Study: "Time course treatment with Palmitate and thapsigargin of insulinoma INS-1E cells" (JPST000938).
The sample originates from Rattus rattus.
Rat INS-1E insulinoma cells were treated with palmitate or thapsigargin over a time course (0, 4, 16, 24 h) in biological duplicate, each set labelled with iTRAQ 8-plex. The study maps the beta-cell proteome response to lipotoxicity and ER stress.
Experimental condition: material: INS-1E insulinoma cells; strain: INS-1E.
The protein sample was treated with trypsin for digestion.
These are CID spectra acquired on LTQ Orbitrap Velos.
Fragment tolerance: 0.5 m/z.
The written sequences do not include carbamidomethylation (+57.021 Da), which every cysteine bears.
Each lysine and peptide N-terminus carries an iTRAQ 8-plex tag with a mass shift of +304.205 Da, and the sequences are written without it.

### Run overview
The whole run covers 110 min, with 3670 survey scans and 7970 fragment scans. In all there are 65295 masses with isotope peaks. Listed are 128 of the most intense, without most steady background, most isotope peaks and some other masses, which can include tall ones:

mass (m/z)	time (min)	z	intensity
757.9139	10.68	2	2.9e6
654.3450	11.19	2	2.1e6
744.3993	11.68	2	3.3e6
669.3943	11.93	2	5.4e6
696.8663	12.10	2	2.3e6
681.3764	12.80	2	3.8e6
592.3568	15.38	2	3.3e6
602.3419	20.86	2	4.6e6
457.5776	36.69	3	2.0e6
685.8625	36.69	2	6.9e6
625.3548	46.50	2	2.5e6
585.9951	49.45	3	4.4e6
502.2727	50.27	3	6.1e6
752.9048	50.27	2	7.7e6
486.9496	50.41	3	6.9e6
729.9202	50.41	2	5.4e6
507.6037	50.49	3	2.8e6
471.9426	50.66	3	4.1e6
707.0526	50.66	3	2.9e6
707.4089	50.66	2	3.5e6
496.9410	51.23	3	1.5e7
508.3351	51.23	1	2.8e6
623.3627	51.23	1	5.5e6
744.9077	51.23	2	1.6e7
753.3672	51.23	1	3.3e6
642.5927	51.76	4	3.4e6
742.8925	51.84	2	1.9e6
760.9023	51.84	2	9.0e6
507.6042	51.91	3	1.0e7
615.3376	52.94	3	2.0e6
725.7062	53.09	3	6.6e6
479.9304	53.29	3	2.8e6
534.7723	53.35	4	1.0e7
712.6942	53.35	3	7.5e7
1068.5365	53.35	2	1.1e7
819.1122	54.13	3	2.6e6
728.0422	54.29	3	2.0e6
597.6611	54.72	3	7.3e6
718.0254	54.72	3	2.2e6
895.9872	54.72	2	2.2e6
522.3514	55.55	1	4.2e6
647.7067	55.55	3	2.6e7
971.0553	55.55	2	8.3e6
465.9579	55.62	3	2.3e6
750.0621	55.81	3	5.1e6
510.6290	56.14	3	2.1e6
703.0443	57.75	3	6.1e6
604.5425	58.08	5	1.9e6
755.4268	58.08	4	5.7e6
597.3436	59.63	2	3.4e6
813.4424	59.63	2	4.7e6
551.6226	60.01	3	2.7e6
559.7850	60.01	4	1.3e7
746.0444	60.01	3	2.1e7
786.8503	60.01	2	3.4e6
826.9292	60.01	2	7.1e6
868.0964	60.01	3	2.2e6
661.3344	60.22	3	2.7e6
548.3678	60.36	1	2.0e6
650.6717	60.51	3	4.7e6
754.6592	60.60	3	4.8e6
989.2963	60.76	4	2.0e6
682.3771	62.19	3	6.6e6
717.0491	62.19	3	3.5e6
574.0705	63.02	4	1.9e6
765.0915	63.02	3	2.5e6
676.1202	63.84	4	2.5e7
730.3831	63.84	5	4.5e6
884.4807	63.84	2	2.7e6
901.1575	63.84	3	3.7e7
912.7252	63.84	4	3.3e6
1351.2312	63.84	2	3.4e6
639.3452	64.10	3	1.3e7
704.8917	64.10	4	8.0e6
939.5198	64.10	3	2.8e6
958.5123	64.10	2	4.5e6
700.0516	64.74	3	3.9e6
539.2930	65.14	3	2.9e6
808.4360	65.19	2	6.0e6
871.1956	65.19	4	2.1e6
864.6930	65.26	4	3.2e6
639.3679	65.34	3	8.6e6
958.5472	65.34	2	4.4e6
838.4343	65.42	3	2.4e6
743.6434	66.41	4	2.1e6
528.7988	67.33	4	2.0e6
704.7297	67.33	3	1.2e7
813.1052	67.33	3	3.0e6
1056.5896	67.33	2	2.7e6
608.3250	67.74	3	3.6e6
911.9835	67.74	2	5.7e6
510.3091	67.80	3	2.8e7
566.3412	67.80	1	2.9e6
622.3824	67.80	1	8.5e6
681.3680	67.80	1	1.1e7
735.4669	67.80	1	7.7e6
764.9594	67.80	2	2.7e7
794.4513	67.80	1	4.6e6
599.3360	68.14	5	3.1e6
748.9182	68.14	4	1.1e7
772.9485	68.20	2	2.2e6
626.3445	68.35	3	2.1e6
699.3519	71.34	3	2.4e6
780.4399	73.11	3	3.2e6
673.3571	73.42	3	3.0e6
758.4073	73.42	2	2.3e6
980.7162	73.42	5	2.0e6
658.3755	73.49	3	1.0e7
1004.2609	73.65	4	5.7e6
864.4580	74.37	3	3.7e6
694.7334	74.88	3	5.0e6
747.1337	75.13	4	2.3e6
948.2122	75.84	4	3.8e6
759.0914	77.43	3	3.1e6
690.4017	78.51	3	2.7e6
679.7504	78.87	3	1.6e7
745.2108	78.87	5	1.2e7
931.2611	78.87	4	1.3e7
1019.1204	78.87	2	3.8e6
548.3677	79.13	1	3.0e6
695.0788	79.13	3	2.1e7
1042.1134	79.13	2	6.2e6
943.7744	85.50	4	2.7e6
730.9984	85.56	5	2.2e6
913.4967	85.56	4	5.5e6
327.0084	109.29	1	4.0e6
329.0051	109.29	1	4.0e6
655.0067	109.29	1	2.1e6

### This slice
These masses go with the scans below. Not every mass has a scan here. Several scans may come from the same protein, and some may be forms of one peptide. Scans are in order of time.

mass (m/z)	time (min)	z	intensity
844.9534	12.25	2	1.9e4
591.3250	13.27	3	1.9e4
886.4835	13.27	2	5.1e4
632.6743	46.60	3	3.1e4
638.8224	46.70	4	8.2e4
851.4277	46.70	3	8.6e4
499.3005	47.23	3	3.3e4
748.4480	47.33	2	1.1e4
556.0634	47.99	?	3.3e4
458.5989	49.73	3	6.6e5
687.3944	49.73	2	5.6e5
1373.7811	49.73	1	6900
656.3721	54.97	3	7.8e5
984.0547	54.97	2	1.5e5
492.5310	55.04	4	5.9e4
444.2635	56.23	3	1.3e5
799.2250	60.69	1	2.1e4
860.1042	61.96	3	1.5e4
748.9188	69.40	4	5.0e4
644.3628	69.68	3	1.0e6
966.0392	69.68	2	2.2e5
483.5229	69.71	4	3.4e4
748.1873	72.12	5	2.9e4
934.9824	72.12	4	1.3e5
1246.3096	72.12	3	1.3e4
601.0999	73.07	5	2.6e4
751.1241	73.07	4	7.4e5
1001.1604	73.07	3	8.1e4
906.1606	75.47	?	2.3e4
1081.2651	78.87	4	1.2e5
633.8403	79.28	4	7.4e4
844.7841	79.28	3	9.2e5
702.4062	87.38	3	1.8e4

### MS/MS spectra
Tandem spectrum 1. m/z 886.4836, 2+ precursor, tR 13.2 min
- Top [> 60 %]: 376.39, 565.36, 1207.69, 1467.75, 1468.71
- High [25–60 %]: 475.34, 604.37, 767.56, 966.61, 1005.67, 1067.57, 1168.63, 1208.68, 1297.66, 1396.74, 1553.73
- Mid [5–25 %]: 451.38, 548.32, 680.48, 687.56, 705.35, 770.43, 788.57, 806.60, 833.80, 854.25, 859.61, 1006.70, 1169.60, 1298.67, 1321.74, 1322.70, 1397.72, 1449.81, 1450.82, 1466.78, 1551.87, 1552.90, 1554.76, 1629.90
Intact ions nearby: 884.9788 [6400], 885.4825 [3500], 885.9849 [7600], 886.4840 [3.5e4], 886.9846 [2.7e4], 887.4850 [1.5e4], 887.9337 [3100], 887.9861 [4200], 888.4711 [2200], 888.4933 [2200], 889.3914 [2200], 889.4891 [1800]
ID: AVETTAQSDNK, 99%
Peak annotations:
376.39	b1
451.38	y1
475.34	b2
548.32	y2-NH3
565.36	y2
604.37	b3
680.48	y3
687.56	b4-H2O
705.35	b4
767.56	y4
788.57	b5-H2O
806.60	b5
859.61	b6-H2O
966.61	y6
1005.67	b7
1006.70	b7 isotope
1067.57	y7
1168.63	y8
1169.60	y8 isotope
1207.69	b9
1208.68	b9 isotope
1297.66	y9
1298.67	y9 isotope
1321.74	b10
1322.70	b10 isotope
1396.74	y10
1397.72	y10 isotope

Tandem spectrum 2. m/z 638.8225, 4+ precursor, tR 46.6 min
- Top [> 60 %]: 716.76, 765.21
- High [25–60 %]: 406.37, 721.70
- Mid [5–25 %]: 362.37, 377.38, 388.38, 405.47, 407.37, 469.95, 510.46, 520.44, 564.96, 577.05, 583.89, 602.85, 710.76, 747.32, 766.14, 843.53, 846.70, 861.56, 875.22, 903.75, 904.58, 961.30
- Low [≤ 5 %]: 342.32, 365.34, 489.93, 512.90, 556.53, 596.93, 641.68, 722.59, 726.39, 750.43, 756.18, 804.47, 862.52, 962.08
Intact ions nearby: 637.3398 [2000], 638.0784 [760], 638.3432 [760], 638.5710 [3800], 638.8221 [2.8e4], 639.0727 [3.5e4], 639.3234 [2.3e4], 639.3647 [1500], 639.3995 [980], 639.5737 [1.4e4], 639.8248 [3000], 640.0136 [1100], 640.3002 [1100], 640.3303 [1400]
ID: TPEDGGYSCEITEKTTR, 99%
Peak annotations:
377.38	y3
405.47	y4 2+
406.37	b1
407.37	b1 isotope
469.95	y5 2+
510.46	y10 3+
520.44	y6 2+
556.53	b8 2+
564.96	y11 3+
577.05	y7 2+
602.85	y13 3+
641.68	y8 2+
716.76	y16 3+
721.70	y9 2+
747.32	b4
765.21	y10 2+
804.47	b5
843.53	b6-H2O
846.70	y11 2+
861.56	b6
862.52	b6 isotope
875.22	y12 2+
903.75	y13 2+
961.30	y14 2+

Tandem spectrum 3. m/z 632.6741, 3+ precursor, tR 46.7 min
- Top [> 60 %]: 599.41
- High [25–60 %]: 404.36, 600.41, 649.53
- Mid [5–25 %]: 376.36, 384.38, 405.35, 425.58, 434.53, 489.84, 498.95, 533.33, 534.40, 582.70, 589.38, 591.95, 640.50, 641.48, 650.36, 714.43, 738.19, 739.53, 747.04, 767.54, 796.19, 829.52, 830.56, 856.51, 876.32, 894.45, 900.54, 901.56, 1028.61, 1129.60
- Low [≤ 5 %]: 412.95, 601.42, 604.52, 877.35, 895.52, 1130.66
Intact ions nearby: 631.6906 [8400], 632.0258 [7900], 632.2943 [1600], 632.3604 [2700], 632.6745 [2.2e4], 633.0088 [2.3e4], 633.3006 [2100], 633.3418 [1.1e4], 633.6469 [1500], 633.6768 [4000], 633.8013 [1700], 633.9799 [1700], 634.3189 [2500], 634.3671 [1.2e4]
ID: VPEHTQADDPTLLR, 99%
Peak annotations:
376.36	a1
404.36	b1
405.35	b1 isotope
498.95	b6 2+
591.95	b8 2+
599.41	y5
600.41	y5 isotope
640.50	b9-H2O 2+
649.53	b9 2+
714.43	y6
747.04	y13 2+
767.54	b4
796.19	b12-H2O 2+
829.52	y7
830.56	y7 isotope
900.54	y8
901.56	y8 isotope
1028.61	y9
1129.60	y10
1130.66	y10 isotope

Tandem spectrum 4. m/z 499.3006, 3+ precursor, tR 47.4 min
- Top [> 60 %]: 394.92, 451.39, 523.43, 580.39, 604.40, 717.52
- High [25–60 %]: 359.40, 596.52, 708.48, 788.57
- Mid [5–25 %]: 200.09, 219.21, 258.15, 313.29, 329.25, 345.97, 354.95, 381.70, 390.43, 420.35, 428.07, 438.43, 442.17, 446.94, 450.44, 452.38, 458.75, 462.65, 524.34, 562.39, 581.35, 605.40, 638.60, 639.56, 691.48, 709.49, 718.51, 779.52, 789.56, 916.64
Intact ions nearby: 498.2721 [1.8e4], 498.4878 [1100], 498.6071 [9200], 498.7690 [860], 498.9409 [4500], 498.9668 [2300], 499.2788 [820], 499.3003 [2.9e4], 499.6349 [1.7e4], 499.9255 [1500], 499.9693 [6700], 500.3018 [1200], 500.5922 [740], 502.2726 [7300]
ID: DAILAQEK, 99%
Peak annotations:
354.95	y3 2+
359.40	b4 2+
390.43	y4 2+
394.92	b5 2+
420.35	b1
446.94	y5 2+
451.39	y1
452.38	y1 isotope
458.75	b6 2+
523.43	b7 2+
562.39	y2-H2O
580.39	y2
581.35	y2 isotope
604.40	b3
605.40	b3 isotope
691.48	y3-NH3
708.48	y3
709.49	y3 isotope
717.52	b4
718.51	b4 isotope
779.52	y4
788.57	b5
789.56	b5 isotope
916.64	b6

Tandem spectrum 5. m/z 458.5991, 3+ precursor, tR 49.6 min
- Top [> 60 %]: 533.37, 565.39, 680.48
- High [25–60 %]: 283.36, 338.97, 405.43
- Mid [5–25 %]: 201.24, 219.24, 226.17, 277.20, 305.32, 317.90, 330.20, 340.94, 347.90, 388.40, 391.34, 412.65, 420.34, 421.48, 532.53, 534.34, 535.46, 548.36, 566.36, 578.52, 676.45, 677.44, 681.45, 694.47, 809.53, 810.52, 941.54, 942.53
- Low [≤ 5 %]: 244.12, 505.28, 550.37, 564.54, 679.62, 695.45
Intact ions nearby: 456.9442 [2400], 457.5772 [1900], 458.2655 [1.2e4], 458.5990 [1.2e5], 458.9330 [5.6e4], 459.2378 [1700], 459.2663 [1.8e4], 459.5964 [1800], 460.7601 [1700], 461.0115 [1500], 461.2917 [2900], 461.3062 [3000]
ID: M(ox)LDGSVK, 90%
Peak annotations:
226.17	y1 2+
283.36	b2 2+
338.97	y4-H2O 2+
340.94	b3 2+
347.90	y4 2+
405.43	y5 2+
412.65	b5 2+
532.53	y2-H2O
533.37	y2-NH3
534.34	y2-NH3 isotope
550.37	y2
565.39	b2
566.36	b2 isotope
676.45	y4-H2O
677.44	y4-NH3
680.48	b3
681.45	b3 isotope
694.47	y4
695.45	y4 isotope
809.53	y5
810.52	y5 isotope

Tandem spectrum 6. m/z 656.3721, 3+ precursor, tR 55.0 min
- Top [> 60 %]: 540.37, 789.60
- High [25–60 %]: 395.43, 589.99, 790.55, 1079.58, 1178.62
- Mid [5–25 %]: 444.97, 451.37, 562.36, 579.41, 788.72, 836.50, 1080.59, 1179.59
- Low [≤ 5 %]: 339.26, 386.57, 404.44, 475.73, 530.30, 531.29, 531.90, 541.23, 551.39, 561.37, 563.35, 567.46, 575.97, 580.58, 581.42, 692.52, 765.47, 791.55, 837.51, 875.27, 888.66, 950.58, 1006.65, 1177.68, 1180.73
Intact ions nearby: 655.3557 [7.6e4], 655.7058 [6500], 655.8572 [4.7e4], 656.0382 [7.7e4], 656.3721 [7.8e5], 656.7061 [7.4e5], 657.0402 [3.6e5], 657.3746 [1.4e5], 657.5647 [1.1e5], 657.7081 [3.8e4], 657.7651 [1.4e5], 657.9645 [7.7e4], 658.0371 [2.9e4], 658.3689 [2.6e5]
ID: VM(ox)VDANEVPIQK, 99%
Peak annotations:
395.43	y4 2+
404.44	b1
444.97	y5 2+
451.37	y1
540.37	b7 2+
551.39	b2
561.37	y2-H2O
562.36	y2-NH3
563.35	y2-NH3 isotope
579.41	y2
580.58	y2 isotope
589.99	b8 2+
692.52	y3
765.47	b4
789.60	y4
790.55	y4 isotope
836.50	b5
837.51	b5 isotope
888.66	y5
950.58	b6
1079.58	b7
1080.59	b7 isotope
1178.62	b8
1179.59	b8 isotope

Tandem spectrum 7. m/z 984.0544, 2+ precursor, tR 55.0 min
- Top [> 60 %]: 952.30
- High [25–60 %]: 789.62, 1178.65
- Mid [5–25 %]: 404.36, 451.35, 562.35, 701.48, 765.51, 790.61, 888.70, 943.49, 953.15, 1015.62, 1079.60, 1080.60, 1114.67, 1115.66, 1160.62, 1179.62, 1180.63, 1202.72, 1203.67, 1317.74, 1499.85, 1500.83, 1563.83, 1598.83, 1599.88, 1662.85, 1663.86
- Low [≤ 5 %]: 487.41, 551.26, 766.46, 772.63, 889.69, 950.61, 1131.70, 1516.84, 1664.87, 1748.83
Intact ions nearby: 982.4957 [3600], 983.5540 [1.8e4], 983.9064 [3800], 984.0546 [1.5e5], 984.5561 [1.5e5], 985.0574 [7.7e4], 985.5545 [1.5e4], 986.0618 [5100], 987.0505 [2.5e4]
The same neutral mass as scan 6, in a different charge state and at about the same time. The peaks in common include that scan's b2, b4, b6, b7, b8, y1, y4 and y5.
ID: VM(ox)VDANEVPIQK, 99%
Peak annotations:
404.36	b1
451.35	y1
551.26	b2
562.35	y2-NH3
765.51	b4
766.46	b4 isotope
772.63	y4-NH3
789.62	y4
790.61	y4 isotope
888.70	y5
889.69	y5 isotope
950.61	b6
1079.60	b7
1080.60	b7 isotope
1114.67	y7-NH3
1115.66	y7-NH3 isotope
1131.70	y7
1160.62	b8-H2O
1178.65	b8
1179.62	b8 isotope
1202.72	y8
1203.67	y8 isotope
1317.74	y9
1499.85	b11-NH3
1500.83	b11-NH3 isotope
1516.84	b11
1563.83	y11

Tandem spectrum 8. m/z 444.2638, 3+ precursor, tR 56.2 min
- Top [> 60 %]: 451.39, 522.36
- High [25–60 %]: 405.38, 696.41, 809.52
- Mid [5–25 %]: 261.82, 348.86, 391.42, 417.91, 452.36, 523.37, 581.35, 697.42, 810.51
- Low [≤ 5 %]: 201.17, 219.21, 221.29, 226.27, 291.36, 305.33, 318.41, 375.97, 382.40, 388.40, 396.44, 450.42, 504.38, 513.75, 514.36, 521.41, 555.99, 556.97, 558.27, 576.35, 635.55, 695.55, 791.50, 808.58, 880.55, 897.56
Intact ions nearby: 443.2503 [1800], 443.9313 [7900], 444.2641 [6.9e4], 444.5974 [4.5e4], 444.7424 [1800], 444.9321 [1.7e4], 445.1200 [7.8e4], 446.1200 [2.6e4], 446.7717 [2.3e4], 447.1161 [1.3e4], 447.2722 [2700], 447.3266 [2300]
ID: unassigned

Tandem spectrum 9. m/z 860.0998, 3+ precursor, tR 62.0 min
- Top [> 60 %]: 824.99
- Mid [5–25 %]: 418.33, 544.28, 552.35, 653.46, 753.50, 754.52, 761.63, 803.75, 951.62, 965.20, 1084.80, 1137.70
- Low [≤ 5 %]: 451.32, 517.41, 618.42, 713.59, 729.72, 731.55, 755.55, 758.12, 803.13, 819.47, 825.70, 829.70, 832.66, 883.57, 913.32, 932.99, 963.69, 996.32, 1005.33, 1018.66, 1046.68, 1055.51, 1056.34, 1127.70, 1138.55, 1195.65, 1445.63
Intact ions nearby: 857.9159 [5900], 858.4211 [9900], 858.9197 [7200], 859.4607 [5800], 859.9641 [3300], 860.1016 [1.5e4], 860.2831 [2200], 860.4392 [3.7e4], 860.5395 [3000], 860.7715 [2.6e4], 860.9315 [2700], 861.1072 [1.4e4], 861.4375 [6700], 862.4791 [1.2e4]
ID: ITSFPESESYSYETTTK, 99%
Peak annotations:
418.33	b1
451.32	y1
552.35	y2
653.46	y3
753.50	b4
883.57	y5
951.62	a6
963.69	b14 2+
1046.68	y6
1055.51	b16-H2O 2+
1195.65	b8
1445.63	b10

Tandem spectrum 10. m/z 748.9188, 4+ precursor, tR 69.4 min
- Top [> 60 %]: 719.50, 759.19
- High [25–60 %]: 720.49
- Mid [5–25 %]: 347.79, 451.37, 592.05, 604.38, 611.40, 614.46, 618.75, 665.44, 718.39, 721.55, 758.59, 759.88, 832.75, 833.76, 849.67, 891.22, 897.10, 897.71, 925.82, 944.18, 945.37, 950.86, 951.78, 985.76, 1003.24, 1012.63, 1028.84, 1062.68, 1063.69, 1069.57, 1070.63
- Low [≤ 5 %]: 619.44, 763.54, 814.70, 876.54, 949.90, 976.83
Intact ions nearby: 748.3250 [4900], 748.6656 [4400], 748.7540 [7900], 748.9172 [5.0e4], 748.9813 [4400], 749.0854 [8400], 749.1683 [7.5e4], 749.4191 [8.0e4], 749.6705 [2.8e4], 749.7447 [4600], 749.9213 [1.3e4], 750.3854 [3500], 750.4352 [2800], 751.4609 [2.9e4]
ID: SVIDLRPEDVAQESGILGDRSK, 99%
Peak annotations:
347.79	y3 2+
451.37	y1
604.38	b3
665.44	b9 2+
719.50	b4
720.49	b4 isotope
759.19	y18 3+
832.75	y13 2+ or b5
950.86	b15 2+
1003.24	y16 2+

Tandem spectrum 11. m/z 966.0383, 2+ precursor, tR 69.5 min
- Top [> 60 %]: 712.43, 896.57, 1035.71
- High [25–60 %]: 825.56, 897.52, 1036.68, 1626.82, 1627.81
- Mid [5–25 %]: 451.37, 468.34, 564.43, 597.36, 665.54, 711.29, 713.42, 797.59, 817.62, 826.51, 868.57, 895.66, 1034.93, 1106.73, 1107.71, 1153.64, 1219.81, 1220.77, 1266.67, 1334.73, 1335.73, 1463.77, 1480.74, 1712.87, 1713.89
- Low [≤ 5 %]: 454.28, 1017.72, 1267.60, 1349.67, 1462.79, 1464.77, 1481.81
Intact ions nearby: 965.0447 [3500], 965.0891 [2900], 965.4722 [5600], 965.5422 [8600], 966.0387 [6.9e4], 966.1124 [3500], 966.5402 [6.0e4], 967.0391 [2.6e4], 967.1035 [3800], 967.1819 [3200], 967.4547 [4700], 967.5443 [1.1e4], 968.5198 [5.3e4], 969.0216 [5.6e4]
ID: YEDLAPCITLK, 99%
Peak annotations:
451.37	y1
468.34	b1
564.43	y2
597.36	b2
665.54	y3
712.43	b3
713.42	b3 isotope
797.59	a4
825.56	b4
826.51	b4 isotope
868.57	a5
896.57	b5
897.52	b5 isotope
1017.72	y6-H2O
1035.71	y6
1036.68	y6 isotope
1106.73	y7
1107.71	y7 isotope
1153.64	b7
1219.81	y8
1220.77	y8 isotope
1266.67	b8
1267.60	b8 isotope
1334.73	y9
1335.73	y9 isotope
1349.67	b9-H2O
1462.79	b10-H2O
1463.77	y10
1464.77	y10 isotope
1480.74	b10
1481.81	b10 isotope

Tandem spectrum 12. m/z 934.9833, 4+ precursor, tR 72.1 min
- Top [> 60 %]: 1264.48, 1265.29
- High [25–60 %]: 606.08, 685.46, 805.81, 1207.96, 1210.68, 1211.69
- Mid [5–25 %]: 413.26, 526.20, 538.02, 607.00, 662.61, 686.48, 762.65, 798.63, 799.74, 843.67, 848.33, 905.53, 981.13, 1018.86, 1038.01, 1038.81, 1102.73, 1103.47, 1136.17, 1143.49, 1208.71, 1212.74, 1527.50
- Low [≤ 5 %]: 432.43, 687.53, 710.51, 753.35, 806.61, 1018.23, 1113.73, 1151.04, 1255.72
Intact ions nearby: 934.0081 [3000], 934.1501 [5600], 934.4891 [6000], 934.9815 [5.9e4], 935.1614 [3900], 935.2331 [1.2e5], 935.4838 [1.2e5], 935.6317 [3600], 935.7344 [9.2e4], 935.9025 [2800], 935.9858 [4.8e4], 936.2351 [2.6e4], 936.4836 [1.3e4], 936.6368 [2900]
ID: EAYHAVVLSYGAEDHQPLEIPGEELPGVVSAR, 90%
Peak annotations:
432.43	y4
538.02	b7 2+
606.08	y12 2+
662.61	y13 2+
685.46	y7
686.48	y7 isotope
762.65	b18 3+
798.63	y8
799.74	y8 isotope
805.81	b19 3+
905.53	b14 2+
1038.01	b16 2+
1113.73	y11
1143.49	b18 2+
1151.04	y22 2+
1207.96	b19 2+
1210.68	y12
1211.69	y12 isotope
1264.48	b20 2+

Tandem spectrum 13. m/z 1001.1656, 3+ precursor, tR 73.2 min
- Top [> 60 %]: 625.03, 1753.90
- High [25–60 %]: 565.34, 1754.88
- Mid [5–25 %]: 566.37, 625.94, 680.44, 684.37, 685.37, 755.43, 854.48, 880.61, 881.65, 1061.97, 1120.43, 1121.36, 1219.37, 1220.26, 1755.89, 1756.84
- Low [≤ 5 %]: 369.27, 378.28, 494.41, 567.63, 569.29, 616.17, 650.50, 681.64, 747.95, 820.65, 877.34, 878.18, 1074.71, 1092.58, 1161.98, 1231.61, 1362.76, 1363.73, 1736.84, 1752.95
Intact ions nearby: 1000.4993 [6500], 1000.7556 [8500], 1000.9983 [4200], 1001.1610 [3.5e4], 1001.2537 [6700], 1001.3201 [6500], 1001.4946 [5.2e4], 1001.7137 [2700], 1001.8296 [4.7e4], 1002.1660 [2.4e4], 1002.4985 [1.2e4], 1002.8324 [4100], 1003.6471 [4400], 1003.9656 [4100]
ID: RGGPPFAFVEFEDPRDAEDAVYGR, 90%
Peak annotations:
378.28	y3-NH3
565.34	y5
566.37	y5 isotope
625.03	y11 2+
680.44	y6
755.43	b11 2+
877.34	b13 2+
880.61	y8
881.65	y8 isotope
1219.37	b19 2+
1231.61	y11-NH3
1362.76	b10
1736.84	b13-NH3
1753.90	b13
1754.88	b13 isotope

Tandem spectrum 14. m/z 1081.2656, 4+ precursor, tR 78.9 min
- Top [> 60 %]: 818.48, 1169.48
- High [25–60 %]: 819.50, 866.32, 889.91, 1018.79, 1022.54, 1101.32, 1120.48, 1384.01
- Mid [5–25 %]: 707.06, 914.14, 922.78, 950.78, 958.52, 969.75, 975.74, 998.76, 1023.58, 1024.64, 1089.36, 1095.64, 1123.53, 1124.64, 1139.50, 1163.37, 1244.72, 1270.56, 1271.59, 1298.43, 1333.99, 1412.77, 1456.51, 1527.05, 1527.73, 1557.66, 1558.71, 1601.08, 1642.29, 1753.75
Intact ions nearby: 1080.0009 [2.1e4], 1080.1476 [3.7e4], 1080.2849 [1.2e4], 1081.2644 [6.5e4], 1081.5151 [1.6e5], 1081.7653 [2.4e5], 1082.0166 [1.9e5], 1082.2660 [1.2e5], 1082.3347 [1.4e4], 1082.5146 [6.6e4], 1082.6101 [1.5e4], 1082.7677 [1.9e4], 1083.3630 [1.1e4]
ID: ERPEISPPSDFEHTIHVGFDAVTGEFTGM(ox)PEQW(diox)AR, 35%; or anything else, 65%
Peak annotations:
707.06	b10 2+
818.48	y6
819.50	y6 isotope
889.91	b21 3+
922.78	b22 3+
998.76	b6-H2O
1022.54	y8
1023.58	y8 isotope
1089.36	b16 2+
1095.64	b7-H2O
1101.32	b27 3+
1123.53	y9
1270.56	y10
1298.43	b20 2+
1333.99	b21 2+
1412.77	b10
1456.51	y12
1527.05	b25 2+
1557.66	y13
1558.71	y13 isotope
1753.75	y31 2+

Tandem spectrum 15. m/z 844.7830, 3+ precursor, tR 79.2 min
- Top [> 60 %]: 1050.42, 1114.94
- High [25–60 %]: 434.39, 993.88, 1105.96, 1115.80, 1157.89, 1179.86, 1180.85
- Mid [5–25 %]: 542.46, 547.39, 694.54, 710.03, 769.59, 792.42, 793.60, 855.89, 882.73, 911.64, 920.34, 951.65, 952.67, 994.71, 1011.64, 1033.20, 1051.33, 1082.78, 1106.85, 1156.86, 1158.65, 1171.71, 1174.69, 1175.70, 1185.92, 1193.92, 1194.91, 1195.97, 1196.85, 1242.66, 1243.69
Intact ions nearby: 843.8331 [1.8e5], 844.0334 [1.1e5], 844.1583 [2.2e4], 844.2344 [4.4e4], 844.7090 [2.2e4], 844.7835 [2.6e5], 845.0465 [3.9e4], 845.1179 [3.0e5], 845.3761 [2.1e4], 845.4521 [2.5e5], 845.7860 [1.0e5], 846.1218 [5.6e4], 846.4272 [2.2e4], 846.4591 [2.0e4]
ID: ELFEQYGAVYEINILRDR, 99%
Peak annotations:
434.39	b1
542.46	y4-NH3
547.39	b2
694.54	b3
710.03	y12 2+
769.59	y6-NH3
855.89	y14 2+
882.73	y7-NH3
920.34	y15 2+
951.65	b5
952.67	b5 isotope
993.88	y16 2+
1011.64	y8-NH3
1050.42	y17 2+
1171.71	b7
1174.69	y9-NH3
1175.70	y9-NH3 isotope
1179.86	b17 2+
1242.66	b8
1243.69	b8 isotope

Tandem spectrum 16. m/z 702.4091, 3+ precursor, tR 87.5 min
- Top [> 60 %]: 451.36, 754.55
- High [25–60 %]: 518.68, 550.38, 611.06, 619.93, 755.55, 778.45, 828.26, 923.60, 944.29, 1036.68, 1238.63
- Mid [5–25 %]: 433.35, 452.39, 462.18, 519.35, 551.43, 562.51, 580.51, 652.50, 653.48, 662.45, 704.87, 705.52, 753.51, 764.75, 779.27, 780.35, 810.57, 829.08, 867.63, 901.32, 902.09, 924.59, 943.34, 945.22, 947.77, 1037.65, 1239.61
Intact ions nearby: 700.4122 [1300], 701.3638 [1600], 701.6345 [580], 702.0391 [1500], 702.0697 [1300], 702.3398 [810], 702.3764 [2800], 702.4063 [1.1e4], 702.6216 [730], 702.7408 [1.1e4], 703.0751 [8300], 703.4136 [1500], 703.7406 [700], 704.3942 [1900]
ID: QFTELLSDIGFVK, 99%
Peak annotations:
433.35	b1
451.36	y1
452.39	y1 isotope
518.68	b6 2+
550.38	y2
551.43	y2 isotope
580.51	b2
611.06	b8-H2O 2+
619.93	b8 2+
704.87	b10 2+
754.55	y4
755.55	y4 isotope
778.45	b11 2+
810.57	b4
828.26	b12 2+ or y12-H2O 2+
867.63	y5
923.60	b5
924.59	b5 isotope
1036.68	b6
1037.65	b6 isotope
1238.63	b8
1239.61	b8 isotope

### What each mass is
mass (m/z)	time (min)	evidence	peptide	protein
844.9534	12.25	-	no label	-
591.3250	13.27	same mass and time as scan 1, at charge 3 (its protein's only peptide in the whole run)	AVETTAQSDNK	Atp6v1a (rests on one peptide)
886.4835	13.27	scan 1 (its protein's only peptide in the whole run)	AVETTAQSDNK	Atp6v1a (rests on one peptide)
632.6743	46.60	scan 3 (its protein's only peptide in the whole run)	VPEHTQADDPTLLR	Eif2b4 (rests on one peptide)
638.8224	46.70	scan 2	TPEDGGYSCEITEKTTR	Map1b
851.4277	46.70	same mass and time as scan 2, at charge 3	TPEDGGYSCEITEKTTR	Map1b
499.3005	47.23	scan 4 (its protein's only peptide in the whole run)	DAILAQEK	Filip1 (rests on one peptide)
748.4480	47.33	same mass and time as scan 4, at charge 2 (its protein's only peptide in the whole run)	DAILAQEK	Filip1 (rests on one peptide)
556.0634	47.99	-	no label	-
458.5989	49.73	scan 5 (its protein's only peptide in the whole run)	M(ox)LDGSVK	Tln2 (rests on one peptide)
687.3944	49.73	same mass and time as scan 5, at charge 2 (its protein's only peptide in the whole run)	M(ox)LDGSVK	Tln2 (rests on one peptide)
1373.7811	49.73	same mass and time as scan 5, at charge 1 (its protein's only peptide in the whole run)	M(ox)LDGSVK	Tln2 (rests on one peptide)
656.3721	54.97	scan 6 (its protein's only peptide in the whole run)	VM(ox)VDANEVPIQK	Gatm (rests on one peptide)
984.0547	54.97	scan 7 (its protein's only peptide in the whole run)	VM(ox)VDANEVPIQK	Gatm (rests on one peptide)
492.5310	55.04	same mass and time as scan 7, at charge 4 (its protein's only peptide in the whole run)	VM(ox)VDANEVPIQK	Gatm (rests on one peptide)
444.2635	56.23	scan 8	no label	-
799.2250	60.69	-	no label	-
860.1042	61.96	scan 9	ITSFPESESYSYETTTK	Map1b
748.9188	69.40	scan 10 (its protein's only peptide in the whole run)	SVIDLRPEDVAQESGILGDRSK	Sytl4 (rests on one peptide)
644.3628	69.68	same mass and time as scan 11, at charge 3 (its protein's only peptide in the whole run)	YEDLAPCITLK	Tpp2 (rests on one peptide)
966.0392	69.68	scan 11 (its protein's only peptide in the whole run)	YEDLAPCITLK	Tpp2 (rests on one peptide)
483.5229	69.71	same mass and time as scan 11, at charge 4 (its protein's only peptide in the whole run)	YEDLAPCITLK	Tpp2 (rests on one peptide)
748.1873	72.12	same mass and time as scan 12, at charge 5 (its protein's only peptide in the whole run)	EAYHAVVLSYGAEDHQPLEIPGEELPGVVSAR	Fdxr (rests on one peptide)
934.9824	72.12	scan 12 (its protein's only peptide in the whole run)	EAYHAVVLSYGAEDHQPLEIPGEELPGVVSAR	Fdxr (rests on one peptide)
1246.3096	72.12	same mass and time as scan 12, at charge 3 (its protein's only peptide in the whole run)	EAYHAVVLSYGAEDHQPLEIPGEELPGVVSAR	Fdxr (rests on one peptide)
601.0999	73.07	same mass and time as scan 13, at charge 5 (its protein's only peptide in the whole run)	RGGPPFAFVEFEDPRDAEDAVYGR	Srsf1 (rests on one peptide)
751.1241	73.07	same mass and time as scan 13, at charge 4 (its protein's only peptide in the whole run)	RGGPPFAFVEFEDPRDAEDAVYGR	Srsf1 (rests on one peptide)
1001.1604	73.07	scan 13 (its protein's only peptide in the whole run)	RGGPPFAFVEFEDPRDAEDAVYGR	Srsf1 (rests on one peptide)
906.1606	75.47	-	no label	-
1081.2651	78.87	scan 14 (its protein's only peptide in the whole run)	ERPEISPPSDFEHTIHVGFDAVTGEFTGM(ox)PEQW(diox)AR (only a guess)	Pak2, if the peptide is right (rests on one peptide)
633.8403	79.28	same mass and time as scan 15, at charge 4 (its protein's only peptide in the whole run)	ELFEQYGAVYEINILRDR	Celf1 (rests on one peptide)
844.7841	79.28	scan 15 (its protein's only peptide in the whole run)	ELFEQYGAVYEINILRDR	Celf1 (rests on one peptide)
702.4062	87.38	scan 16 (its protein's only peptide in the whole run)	QFTELLSDIGFVK	Dhx57 (rests on one peptide)

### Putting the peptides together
- Scans 2 and 9: 2 peptides of Microtubule-associated protein 1B (Map1b, P15205, Rattus norvegicus). These scans cover residues 1925-1941 and 2007-2023 of its 2461 residues.